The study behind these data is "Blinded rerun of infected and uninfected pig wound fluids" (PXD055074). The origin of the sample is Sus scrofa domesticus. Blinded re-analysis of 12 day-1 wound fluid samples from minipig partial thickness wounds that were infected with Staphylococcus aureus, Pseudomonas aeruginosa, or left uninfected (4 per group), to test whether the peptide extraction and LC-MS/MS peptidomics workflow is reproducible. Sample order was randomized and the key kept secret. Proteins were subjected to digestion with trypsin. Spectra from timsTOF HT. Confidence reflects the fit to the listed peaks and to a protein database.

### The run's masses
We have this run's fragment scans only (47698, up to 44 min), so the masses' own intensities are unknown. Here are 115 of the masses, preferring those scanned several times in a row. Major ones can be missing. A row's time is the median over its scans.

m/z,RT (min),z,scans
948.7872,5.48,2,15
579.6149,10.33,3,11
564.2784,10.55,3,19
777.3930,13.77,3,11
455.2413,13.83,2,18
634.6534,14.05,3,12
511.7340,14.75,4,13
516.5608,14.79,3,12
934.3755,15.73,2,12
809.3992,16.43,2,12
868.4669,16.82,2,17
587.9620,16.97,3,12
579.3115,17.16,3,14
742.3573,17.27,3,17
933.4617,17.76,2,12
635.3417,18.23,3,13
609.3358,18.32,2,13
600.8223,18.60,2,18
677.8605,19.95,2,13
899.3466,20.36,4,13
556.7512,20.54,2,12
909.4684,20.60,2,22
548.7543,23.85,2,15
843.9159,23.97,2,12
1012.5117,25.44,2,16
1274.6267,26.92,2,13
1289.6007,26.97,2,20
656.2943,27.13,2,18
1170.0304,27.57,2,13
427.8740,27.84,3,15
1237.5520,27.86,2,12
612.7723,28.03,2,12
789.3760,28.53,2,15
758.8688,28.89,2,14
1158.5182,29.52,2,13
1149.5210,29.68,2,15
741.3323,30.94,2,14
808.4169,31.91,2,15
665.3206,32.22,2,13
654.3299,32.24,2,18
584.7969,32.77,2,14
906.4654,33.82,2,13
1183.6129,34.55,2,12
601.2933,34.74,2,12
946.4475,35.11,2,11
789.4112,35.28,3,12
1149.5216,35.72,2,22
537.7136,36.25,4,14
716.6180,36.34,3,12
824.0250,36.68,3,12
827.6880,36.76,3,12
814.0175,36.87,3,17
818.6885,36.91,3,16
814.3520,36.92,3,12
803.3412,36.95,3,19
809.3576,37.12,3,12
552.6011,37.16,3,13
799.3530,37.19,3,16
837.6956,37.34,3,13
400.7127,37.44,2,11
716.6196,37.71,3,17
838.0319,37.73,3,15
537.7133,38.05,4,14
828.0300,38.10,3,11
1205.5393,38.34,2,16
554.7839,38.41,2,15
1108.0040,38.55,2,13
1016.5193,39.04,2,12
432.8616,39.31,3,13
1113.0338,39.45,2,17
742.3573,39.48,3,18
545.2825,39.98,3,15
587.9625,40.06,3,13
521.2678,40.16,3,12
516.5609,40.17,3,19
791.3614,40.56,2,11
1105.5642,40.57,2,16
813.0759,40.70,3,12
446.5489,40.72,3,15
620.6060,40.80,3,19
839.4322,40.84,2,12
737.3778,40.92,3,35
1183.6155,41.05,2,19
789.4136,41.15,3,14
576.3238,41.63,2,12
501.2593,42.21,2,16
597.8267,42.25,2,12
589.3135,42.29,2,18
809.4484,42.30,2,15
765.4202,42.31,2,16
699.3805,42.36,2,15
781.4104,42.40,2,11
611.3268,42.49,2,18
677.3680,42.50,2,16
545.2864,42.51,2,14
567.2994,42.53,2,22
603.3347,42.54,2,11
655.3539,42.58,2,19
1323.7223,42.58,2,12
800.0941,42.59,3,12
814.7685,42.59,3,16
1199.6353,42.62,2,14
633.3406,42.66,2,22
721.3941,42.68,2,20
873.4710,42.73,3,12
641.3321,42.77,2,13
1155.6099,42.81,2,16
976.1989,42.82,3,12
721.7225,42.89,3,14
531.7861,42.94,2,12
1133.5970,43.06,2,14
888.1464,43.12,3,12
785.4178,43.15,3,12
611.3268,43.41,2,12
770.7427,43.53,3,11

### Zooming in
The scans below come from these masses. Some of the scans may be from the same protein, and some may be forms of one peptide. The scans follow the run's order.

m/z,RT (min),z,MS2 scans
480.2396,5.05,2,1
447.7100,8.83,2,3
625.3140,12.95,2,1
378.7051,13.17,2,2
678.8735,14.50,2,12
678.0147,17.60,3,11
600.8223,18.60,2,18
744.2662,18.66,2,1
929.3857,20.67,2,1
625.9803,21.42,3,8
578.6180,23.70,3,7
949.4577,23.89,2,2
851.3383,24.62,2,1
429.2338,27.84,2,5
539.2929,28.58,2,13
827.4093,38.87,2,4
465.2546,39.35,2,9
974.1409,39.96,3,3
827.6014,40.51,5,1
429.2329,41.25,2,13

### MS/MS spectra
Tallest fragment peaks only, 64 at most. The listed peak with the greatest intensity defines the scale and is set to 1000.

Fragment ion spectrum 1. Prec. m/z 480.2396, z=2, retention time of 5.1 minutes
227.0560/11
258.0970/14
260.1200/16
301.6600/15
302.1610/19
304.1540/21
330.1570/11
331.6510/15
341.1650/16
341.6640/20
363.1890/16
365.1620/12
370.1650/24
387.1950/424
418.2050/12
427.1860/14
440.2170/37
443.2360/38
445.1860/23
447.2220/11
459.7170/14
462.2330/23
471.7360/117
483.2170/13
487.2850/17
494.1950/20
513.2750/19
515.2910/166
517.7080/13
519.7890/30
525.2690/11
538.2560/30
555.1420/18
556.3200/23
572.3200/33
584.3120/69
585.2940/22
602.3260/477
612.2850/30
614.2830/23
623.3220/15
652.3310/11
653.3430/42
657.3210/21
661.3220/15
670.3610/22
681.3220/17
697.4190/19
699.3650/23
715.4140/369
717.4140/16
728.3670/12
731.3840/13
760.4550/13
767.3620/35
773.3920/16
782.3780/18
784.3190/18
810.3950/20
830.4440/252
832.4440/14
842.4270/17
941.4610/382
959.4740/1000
Possible sequences:
1) EDLSKPDR (almost certain)
Protein: Fibrinogen gamma chain (FGG, A0A8D0SAB4)
Annotated peaks: 959.4740 = prec+, 602.3260 = y5+, 387.1950 = y3+, 715.4140 = y6+, 830.4440 = y7+, 515.2910 = y4+, 471.7360 = prec-NH3++, 584.3120 = y5-H2O+, 767.3620 = b7-H2O+, 370.1650 = y3-NH3+, 445.1860 = b4+, 585.2940 = y5-NH3+, 427.1860 = b4-H2O+, 652.3310 = b6-H2O+

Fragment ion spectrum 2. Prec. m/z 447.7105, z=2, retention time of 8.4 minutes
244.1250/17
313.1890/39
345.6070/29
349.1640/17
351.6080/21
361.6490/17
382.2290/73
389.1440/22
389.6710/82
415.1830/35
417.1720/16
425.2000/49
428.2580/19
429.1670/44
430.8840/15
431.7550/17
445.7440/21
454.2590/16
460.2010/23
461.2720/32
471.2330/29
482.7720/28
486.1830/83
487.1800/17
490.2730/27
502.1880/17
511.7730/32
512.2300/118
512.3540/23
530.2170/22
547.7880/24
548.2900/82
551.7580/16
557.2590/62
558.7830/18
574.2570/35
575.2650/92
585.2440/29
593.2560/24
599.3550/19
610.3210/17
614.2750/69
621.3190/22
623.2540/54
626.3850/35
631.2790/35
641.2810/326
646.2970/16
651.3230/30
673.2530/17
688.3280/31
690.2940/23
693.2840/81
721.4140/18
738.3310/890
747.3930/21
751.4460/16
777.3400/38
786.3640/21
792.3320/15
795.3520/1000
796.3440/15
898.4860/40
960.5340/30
Possible sequences:
1) VGPESDKY (almost certain)
Protein: Fibrinogen gamma chain (FGG, A0A8D0SAB4)
Annotated peaks: 795.3520 = y7+, 738.3310 = y6+, 641.2810 = y5+, 512.2300 = y4+, 389.6710 = y7-NH3++, 425.2000 = y3+, 777.3400 = y7-H2O+, 585.2440 = b6+, 460.2010 = int. ESDK

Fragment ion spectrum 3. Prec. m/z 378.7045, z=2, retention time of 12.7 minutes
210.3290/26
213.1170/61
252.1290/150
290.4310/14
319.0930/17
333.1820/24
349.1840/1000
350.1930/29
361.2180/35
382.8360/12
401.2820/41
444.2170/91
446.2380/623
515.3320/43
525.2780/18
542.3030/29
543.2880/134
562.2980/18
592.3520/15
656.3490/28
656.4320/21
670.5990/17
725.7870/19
Possible sequences:
1) PRGPSSR (about even)
Protein: Zinc finger CCCH-type containing 12B (ZC3H12B, A0A4X1VPU5), if the peptide is right
Annotated peaks: 349.1840 = y3+, 446.2380 = y4+, 252.1290 = y5++

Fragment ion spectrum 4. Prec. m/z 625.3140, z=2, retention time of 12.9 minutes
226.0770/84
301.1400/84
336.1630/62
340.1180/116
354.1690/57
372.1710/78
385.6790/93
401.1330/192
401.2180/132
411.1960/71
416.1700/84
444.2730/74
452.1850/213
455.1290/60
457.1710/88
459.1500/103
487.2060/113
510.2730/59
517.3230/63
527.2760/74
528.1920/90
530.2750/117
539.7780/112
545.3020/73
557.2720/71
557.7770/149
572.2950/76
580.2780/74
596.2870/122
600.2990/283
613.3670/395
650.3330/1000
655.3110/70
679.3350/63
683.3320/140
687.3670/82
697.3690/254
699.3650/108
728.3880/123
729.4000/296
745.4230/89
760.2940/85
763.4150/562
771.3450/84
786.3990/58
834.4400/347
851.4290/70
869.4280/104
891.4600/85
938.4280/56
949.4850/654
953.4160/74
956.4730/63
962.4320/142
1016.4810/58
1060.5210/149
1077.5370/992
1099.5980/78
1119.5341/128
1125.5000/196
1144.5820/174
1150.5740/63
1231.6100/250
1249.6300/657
Possible sequences:
1) TAQDALTSVKES (almost certain)
Protein: Apolipoprotein C-III (APOC3, P27917)
Annotated peaks: 650.3330 = y6+, 1077.5370 = y10+, 1249.6300 = prec+, 949.4850 = y9+, 763.4150 = y7+, 600.2990 = b6+, 1144.5820 = b11+, 1060.5210 = y10-NH3+, 683.3320 = b7-H2O+, 530.2750 = y10-H2O++, 487.2060 = b5+, 869.4280 = b9-H2O+, 745.4230 = y7-H2O+, 771.3450 = b8-NH3+, 416.1700 = b4+

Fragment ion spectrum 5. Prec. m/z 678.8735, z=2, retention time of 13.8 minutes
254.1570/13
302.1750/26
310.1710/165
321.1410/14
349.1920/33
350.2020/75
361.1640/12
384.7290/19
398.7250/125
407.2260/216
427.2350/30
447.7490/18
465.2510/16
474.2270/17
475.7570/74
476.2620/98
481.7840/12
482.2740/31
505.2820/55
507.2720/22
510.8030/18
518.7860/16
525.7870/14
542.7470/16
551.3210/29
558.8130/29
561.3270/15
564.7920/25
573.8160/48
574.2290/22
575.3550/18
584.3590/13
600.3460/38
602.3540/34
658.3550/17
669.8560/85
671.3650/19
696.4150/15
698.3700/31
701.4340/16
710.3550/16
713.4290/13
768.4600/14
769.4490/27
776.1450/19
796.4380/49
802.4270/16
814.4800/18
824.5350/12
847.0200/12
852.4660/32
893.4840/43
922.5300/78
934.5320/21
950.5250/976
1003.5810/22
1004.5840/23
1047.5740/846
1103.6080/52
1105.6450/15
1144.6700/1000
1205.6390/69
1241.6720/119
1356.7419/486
Possible sequences: no reliable match

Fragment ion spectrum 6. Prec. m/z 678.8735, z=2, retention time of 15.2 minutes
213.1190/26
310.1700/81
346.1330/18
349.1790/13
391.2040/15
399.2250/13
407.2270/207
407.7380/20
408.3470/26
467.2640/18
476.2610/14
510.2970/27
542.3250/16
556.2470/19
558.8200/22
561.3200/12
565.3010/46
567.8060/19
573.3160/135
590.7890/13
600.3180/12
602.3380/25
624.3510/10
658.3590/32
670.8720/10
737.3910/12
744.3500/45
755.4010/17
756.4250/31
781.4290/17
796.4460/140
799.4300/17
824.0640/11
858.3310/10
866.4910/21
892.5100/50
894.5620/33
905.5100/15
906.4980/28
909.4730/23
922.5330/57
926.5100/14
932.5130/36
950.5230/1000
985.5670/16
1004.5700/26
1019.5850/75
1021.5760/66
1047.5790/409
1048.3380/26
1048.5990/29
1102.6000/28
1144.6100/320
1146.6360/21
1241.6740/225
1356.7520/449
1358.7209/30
Possible sequences: unassigned

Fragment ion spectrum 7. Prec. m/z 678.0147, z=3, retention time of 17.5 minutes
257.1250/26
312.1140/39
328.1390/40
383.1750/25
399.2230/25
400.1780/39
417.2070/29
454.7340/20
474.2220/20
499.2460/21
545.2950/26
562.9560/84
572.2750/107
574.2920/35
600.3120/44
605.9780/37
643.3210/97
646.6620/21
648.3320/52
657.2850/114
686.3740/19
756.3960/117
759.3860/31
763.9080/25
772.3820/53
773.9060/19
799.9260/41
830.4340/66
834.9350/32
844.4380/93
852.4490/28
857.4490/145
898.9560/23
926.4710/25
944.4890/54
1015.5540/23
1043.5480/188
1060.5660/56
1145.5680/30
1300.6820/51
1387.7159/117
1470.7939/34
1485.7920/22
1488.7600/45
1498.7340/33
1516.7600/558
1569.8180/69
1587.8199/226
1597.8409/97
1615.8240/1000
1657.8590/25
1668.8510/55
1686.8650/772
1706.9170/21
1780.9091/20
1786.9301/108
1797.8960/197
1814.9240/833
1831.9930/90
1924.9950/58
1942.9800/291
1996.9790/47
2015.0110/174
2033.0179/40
Possible sequences:
1) DLGEIGRGAYGSVNKMVHK with an M+1 precursor (less likely)
2) KSEPELDLSSIKEIDEAK with an M+1 precursor (less likely)
Annotated peaks, taking the likeliest candidate: 799.9260 = y15-H2O++, 759.3860 = b15++, 1145.5680 = y10-NH3+, 1485.7920 = y14-H2O+

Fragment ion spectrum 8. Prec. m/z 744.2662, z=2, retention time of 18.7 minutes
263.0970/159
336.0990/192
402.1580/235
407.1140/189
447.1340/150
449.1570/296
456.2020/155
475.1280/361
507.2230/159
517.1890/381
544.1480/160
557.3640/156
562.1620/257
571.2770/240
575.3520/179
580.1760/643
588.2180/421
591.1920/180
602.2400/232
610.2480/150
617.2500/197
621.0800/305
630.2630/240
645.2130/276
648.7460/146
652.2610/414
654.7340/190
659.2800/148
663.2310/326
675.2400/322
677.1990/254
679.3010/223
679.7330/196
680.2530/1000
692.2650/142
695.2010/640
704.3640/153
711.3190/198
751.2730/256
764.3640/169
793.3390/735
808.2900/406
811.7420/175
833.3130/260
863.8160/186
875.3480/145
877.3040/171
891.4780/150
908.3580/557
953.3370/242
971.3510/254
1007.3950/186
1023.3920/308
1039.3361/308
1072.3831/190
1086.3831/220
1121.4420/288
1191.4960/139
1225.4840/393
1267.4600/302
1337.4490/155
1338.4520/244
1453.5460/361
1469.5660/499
Possible sequences:
1) SNAEDYLDDEDSD (almost certain)
Protein: Osteoclast-stimulating factor 1 (OSTF1, Q8MJ49)
Annotated peaks: 680.2530 = b6+, 793.3390 = b7+, 580.1760 = y5+, 695.2010 = y6+, 908.3580 = b8+, 652.2610 = a6+, 808.2900 = y7+, 517.1890 = b5+, 475.1280 = int. DDED, 663.2310 = b6-NH3+, 1023.3920 = b9+, 1267.4600 = b11+, 562.1620 = y5-H2O+, 677.1990 = y6-H2O+, 971.3510 = y8+, 1338.4520 = b12-NH3+ M+1, 953.3370 = y8-H2O+, 402.1580 = b4+, 1086.3831 = y9+, 336.0990 = y3+, 1337.4490 = b12-NH3+, 447.1340 = y4-H2O+

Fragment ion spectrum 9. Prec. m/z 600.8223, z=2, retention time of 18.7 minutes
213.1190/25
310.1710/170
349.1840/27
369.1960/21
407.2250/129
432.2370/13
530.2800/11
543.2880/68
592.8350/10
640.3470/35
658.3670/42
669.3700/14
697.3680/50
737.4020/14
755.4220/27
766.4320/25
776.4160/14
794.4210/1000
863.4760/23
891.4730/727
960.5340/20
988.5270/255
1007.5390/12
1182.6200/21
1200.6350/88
Possible sequences: unknown

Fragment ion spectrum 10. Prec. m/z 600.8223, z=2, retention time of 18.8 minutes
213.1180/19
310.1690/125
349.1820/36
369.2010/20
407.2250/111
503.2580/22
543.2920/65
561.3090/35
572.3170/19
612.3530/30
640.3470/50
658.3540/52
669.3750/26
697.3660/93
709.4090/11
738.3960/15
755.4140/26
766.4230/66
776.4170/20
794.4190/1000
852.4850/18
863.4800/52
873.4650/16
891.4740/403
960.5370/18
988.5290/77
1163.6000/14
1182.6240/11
Possible sequences: unassigned

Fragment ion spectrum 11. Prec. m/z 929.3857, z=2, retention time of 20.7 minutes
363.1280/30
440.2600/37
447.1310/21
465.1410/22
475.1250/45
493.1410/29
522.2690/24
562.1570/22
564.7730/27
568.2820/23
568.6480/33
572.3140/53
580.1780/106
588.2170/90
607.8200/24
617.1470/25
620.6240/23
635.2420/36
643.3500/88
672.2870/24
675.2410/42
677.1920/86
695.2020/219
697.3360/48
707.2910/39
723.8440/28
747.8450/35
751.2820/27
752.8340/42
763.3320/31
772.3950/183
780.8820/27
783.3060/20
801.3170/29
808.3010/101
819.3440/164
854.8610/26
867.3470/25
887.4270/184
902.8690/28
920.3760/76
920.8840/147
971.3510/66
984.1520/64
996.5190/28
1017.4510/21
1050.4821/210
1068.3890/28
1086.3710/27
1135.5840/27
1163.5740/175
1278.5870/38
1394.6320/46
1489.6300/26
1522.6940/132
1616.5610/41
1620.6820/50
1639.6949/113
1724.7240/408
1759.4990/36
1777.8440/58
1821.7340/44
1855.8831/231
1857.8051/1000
Compared with scan 8, this peptide measures about 370.24 Da heavier. Recurring here: that scan's y5+, y6+, y8+ and y9+. Shifted by that mass: scan 8's b4+ to 772.3950 (b7+ here), b5+ to 887.4270 (b8+ here), b6+ to 1050.4821 (b9+ here), b7+ to 1163.5740 (b10+ here), b8+ to 1278.5870 (b11+ here).
Possible sequences:
1) RTLSNAEDYLDDEDSD (almost certain)
Protein: Osteoclast-stimulating factor 1 (OSTF1, Q8MJ49)
Annotated peaks: 1724.7240 = b15+, 695.2020 = y6+, 1050.4821 = b9+, 887.4270 = b8+, 772.3950 = b7+, 1163.5740 = b10+, 819.3440 = b14++, 920.8840 = prec-NH3++, 1522.6940 = b13+, 580.1780 = y5+, 643.3500 = b6+, 677.1920 = y6-H2O+, 920.3760 = prec-H2O++, 971.3510 = y8+, 572.3140 = b5+, 1620.6820 = b14-NH3+, 752.8340 = b13-H2O++, 1278.5870 = b11+, 440.2600 = b4-H2O+, 1086.3710 = y9+, 562.1570 = y5-H2O+, 465.1410 = y4+, 447.1310 = y4-H2O+

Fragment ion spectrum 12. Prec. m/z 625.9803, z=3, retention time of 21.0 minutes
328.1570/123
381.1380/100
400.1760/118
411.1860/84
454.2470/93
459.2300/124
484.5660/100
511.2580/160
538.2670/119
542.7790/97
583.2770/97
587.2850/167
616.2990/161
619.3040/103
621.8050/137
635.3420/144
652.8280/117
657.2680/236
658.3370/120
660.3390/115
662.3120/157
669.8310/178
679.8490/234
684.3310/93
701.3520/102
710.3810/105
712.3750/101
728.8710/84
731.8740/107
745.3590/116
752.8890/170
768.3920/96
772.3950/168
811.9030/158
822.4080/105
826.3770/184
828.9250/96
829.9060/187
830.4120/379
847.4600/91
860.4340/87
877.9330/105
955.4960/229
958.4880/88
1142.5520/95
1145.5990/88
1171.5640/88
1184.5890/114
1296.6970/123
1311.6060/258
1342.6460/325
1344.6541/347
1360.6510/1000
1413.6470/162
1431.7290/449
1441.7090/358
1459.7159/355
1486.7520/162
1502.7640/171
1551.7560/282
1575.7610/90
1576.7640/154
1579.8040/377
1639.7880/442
Possible sequences:
1) TAQDALTSVKESEVAQQA (about even)
Protein: Apolipoprotein C-III (APOC3, P27917), if the peptide is right
Annotated peaks: 1360.6510 = b13+, 1431.7290 = a14+, 1441.7090 = b14-H2O+, 1459.7159 = b14+, 1342.6460 = b13-H2O+, 829.9060 = b16++, 616.2990 = b12++, 1576.7640 = y15+ M+1, 328.1570 = y3-H2O+, 400.1760 = y4-NH3+, 701.3520 = b7+, 583.2770 = b6-NH3+, 1575.7610 = y15+

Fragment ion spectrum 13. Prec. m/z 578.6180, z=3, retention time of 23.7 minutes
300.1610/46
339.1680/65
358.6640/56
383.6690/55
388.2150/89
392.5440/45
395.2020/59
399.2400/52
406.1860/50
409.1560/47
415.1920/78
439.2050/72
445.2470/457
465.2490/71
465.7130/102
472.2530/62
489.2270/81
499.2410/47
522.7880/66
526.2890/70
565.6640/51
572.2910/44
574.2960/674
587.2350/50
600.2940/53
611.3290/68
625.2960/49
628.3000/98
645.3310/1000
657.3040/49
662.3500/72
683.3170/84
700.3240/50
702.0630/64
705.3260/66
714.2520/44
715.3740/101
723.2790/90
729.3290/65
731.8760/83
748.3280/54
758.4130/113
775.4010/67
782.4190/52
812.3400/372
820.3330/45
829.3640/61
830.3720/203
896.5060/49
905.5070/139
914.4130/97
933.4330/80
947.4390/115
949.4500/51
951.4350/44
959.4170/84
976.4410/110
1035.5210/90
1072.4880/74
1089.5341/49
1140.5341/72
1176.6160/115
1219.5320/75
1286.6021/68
Possible sequences:
1) AEAQDKGEFLAEGGGVR (about even)
Annotated peaks: 645.3310 = y7+, 574.2960 = y6+, 445.2470 = y5+, 812.3400 = b8-NH3+, 758.4130 = y8+, 976.4410 = b9+, 628.3000 = y7-NH3+, 959.4170 = b9-NH3+, 731.8760 = y14++, 415.1920 = b8++, 1072.4880 = b10-NH3+, 829.3640 = b8+, 700.3240 = b7+, 406.1860 = b8-H2O++, 625.2960 = b6-H2O+, 1089.5341 = b10+

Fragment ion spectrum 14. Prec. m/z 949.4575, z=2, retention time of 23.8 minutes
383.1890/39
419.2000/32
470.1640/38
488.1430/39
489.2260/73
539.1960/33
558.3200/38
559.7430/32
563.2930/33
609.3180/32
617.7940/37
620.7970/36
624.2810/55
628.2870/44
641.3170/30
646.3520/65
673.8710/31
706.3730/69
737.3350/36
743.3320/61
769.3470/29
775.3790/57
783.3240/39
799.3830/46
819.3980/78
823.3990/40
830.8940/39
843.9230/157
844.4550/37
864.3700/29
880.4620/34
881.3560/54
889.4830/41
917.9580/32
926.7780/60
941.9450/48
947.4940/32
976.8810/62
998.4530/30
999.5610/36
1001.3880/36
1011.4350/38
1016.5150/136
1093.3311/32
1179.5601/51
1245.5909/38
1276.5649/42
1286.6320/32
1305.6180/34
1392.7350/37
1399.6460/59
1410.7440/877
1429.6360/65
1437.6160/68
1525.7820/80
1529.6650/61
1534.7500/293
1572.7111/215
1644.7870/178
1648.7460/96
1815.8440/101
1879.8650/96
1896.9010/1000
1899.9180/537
Possible sequences:
1) EENDPPTVELQGGLM[+15.9949]PR (less likely)
Protein: Coagulation factor XIII A chain (F13A1, A0A8D0SF31), if the peptide is right
Annotated peaks: 1410.7440 = y13+, 1016.5150 = y9+, 1525.7820 = y14+, 783.3240 = b7+, 1011.4350 = b9+, 1392.7350 = y13-H2O+, 419.2000 = y3+, 864.3700 = b8-H2O+

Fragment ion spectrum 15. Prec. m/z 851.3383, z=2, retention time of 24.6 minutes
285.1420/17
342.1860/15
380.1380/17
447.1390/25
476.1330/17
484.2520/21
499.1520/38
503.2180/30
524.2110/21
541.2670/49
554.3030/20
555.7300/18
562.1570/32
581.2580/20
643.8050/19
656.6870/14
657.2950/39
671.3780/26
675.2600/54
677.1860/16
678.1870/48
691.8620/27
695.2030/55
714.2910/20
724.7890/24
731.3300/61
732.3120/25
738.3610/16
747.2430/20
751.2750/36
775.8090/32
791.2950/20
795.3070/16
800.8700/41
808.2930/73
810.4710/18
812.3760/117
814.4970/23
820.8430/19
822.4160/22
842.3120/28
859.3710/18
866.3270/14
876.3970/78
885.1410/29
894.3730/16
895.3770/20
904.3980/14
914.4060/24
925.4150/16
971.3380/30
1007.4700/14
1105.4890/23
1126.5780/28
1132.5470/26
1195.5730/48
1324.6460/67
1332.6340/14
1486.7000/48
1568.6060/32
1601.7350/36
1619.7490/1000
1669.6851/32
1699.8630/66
Compared with scan 11, this peptide measures about 156.09 Da lighter. The peaks in common include that scan's y6+ and y8+. Moved by the same mass: that scan's b8+ to 731.3300 (b7+ here), b9+ to 894.3730 (b8+ here), b10+ to 1007.4700 (b9+ here), b15+ to 1568.6060 (b14+ here).
Possible sequences:
1) TLSNAEDYLDDEDSD (highly likely)
Protein: Osteoclast-stimulating factor 1 (OSTF1, Q8MJ49)
Annotated peaks: 808.2930 = y7+, 731.3300 = b7+, 695.2030 = y6+, 1568.6060 = b14+, 562.1570 = y5-H2O+, 971.3380 = y8+, 842.3120 = prec-H2O++, 447.1390 = y4-H2O+, 1105.4890 = b10-NH3+, 714.2910 = b7-NH3+, 894.3730 = b8+, 677.1860 = y6-H2O+, 1007.4700 = b9+

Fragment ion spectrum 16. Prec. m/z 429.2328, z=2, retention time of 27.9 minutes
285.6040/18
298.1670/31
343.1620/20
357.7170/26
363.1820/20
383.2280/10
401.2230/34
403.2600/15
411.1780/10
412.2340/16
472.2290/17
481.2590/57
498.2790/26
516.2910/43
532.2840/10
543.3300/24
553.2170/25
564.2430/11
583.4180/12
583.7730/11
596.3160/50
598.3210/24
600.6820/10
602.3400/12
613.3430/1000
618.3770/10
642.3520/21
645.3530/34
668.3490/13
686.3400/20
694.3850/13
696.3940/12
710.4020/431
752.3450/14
Possible sequences:
1) FPPAAQAR (about even)
Protein: Starch binding domain 1 (A0A4X1SXT3), if the peptide is right
Annotated peaks: 613.3430 = y6+, 710.4020 = y7+, 596.3160 = y6-NH3+, 516.2910 = y5+

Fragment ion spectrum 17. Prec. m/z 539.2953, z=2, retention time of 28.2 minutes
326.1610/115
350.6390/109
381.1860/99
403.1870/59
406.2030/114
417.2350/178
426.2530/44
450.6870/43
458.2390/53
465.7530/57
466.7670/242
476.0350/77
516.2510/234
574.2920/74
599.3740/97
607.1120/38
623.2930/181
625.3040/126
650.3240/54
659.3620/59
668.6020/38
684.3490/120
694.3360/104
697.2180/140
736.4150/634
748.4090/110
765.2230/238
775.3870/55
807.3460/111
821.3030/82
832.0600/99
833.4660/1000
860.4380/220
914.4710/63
Possible sequences: unknown

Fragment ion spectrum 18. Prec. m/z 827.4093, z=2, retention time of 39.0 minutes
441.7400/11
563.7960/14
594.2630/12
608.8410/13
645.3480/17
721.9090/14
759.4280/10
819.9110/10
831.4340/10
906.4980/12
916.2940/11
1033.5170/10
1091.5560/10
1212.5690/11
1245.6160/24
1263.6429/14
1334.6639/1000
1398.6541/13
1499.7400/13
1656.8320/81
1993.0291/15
Possible sequences: no reliable match

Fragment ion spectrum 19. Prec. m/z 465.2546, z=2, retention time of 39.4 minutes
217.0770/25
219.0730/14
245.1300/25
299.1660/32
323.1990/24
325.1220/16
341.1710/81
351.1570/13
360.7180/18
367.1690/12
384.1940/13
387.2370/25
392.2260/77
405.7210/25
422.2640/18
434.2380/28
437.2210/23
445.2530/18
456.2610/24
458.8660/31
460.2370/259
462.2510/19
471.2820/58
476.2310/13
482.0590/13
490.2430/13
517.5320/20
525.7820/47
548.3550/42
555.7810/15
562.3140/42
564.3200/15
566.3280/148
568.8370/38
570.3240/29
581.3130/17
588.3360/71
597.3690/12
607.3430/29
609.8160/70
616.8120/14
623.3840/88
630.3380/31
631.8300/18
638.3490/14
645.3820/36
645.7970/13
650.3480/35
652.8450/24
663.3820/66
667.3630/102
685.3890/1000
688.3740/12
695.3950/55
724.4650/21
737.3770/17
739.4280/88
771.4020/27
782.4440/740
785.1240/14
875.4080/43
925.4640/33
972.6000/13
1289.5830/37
Possible sequences:
1) FPPIYHR (about even)
Protein: Starch binding domain 1 (A0A4X1SXT3), if the peptide is right
Annotated peaks: 685.3890 = y5+, 782.4440 = y6+, 588.3360 = y4+, 245.1300 = b2+, 737.3770 = b6-H2O+

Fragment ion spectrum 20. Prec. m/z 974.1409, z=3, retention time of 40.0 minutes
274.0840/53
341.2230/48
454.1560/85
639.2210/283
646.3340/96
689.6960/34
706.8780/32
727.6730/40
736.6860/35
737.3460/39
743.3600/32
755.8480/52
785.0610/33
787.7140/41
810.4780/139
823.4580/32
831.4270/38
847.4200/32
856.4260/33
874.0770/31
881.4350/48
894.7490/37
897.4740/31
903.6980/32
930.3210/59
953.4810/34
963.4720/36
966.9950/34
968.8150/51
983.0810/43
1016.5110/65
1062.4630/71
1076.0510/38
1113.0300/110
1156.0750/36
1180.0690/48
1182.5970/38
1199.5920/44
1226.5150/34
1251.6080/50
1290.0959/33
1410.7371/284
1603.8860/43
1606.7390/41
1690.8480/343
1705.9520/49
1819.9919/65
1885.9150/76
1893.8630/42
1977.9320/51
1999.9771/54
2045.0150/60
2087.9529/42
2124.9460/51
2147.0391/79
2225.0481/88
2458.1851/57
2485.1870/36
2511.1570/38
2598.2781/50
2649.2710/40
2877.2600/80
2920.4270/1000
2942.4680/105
Possible sequences:
1) RALPPN[+0.9840]TSNAEENDPPTVELQGGLM[+15.9949]PR (less likely)
2) RALPPNTSN[+0.9840]AEENDPPTVELQGGLM[+15.9949]PR (less likely)
3) RALPPNTSNAEEN[+0.9840]DPPTVELQGGLM[+15.9949]PR (less likely)
4) RALPPNTSNAEENDPPTVELQGGLM[+15.9949]PR with an M+1 precursor (less likely)
Protein: Coagulation factor XIII A chain (F13A1, A0A8D0SF31), if the peptide is right
Annotated peaks, taking the likeliest candidate: 2920.4270 = prec+, 1410.7371 = y13+, 646.3340 = y6+, 2147.0391 = b20+, 1016.5110 = y9+, 755.8480 = b14++, 1251.6080 = b24++, 341.2230 = b3+, 1199.5920 = y11-NH3+, 2649.2710 = b25+, 2485.1870 = b24-NH3+

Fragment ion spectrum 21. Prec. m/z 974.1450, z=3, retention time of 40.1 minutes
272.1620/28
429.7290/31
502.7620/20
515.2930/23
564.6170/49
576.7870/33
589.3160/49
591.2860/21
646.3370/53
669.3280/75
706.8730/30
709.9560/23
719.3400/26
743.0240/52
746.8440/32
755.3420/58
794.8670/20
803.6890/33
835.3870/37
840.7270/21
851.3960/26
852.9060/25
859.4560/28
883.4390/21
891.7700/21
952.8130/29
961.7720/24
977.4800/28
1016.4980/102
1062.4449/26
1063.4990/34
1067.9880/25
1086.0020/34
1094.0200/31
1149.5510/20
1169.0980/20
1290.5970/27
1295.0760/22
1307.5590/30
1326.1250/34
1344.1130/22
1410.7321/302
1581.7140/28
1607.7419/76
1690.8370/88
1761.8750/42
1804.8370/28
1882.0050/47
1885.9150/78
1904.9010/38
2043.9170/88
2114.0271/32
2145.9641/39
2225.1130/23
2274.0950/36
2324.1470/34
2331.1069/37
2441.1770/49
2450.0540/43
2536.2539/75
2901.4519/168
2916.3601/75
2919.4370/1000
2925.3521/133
Possible sequences:
1) RALPPNTSNAEENDPPTVELQGGLM[+15.9949]PR with an M+1 precursor (about even)
2) RALPPNTSN[+0.9840]AEENDPPTVELQGGLM[+15.9949]PR (less likely)
3) RALPPNTSNAEENDPPTVELQGGLMP[+15.9949]R with an M+1 precursor (less likely)
Protein: Coagulation factor XIII A chain (F13A1, A0A8D0SF31), if the peptide is right
Annotated peaks, taking the likeliest candidate: 1410.7321 = y13+, 1885.9150 = b18-H2O+, 755.3420 = b14++, 646.3370 = y6+, 589.3160 = y5+, 2331.1069 = b22+, 2274.0950 = b21+, 746.8440 = b14-NH3++, 1804.8370 = b17+, 794.8670 = b15-H2O++, 502.7620 = b10-H2O++

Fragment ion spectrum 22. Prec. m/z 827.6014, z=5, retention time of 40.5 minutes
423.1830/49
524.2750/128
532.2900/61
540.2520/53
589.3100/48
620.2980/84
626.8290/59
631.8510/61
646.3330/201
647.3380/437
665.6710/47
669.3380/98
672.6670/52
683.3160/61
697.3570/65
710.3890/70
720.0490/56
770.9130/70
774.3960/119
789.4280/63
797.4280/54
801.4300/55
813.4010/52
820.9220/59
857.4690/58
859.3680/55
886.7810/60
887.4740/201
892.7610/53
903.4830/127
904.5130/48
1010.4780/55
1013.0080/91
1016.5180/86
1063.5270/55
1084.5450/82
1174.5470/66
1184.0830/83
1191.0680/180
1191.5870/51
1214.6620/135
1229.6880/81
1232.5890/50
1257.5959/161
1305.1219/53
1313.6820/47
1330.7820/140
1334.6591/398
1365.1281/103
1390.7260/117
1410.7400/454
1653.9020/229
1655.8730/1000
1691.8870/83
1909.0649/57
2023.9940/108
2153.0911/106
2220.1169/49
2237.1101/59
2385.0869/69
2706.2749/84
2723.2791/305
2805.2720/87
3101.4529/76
Possible sequences:
1) [+42.0106]-AETPGTGAAFGGRRALPPNTSNAEENDPPTVELQGGLM[+15.9949]PR (highly likely)
Protein: Coagulation factor XIII A chain (F13A1, A0A8D0SF31)
Annotated peaks: 1410.7400 = y13+, 887.4740 = y8+, 646.3330 = y6+, 774.3960 = y7+, 1016.5180 = y9+, 2706.2749 = b27-H2O+, 3101.4529 = b31-NH3+, 710.3890 = y7-CH4SO+, 2385.0869 = y22+, 697.3570 = y13-NH3++, 532.2900 = y4+, 2237.1101 = b23+, 1305.1219 = b26++, 1232.5890 = y23-H2O++, 423.1830 = b4-H2O+, 589.3100 = y5+, 1313.6820 = y12+

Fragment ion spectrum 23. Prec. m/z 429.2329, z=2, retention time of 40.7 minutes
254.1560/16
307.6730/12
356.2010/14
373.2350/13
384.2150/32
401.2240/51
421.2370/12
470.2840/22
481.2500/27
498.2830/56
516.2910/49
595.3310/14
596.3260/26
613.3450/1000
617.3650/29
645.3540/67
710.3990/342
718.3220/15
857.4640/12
Possible sequences:
1) FPPAAQAR (highly likely)
Protein: Starch binding domain 1 (A0A4X1SXT3)
Annotated peaks: 613.3450 = y6+, 710.3990 = y7+, 516.2910 = y5+, 596.3260 = y6-NH3+, 356.2010 = y3-H2O+, 857.4640 = prec+

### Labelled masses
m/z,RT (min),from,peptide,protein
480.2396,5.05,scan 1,EDLSKPDR,FGG
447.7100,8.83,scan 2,VGPESDKY,FGG
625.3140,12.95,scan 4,TAQDALTSVKES,APOC3
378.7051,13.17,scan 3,PRGPSSR (only a guess),"ZC3H12B, if the peptide is right"
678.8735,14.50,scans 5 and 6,unknown,-
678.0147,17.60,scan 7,DLGEIGRGAYGSVNKMVHK with an M+1 precursor (only a guess),-
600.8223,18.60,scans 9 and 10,unknown,-
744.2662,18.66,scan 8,SNAEDYLDDEDSD,OSTF1
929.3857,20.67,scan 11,RTLSNAEDYLDDEDSD,OSTF1
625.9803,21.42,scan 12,TAQDALTSVKESEVAQQA (uncertain),"APOC3, if the peptide is right"
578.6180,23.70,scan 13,AEAQDKGEFLAEGGGVR (only a guess),-
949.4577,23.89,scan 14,EENDPPTVELQGGLM[+15.9949]PR (only a guess),"F13A1, if the peptide is right"
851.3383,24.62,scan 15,TLSNAEDYLDDEDSD,OSTF1
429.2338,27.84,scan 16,FPPAAQAR (uncertain),"Starch binding domain 1 (A0A4X1SXT3), if the peptide is right"
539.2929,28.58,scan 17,unknown,-
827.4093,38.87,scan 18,unknown,-
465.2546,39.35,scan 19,FPPIYHR (uncertain),"Starch binding domain 1 (A0A4X1SXT3), if the peptide is right"
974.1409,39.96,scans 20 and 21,RALPPNTSNAEENDPPTVELQGGLM[+15.9949]PR with an M+1 precursor (only a guess),"F13A1, if the peptide is right"
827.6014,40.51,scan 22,[+42.0106]-AETPGTGAAFGGRRALPPNTSNAEENDPPTVELQGGLM[+15.9949]PR,F13A1
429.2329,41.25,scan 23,FPPAAQAR,Starch binding domain 1 (A0A4X1SXT3)

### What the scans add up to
- Scans 1 and 2: 2 peptides of Fibrinogen gamma chain (FGG, A0A8D0SAB4). These scans cover residues 98-105 and 294-301 of its 451 residues.
- Scans 8, 11 and 15: 3 peptides of Osteoclast-stimulating factor 1 (OSTF1, Q8MJ49). These scans cover residues 199-214 of its 214 residues.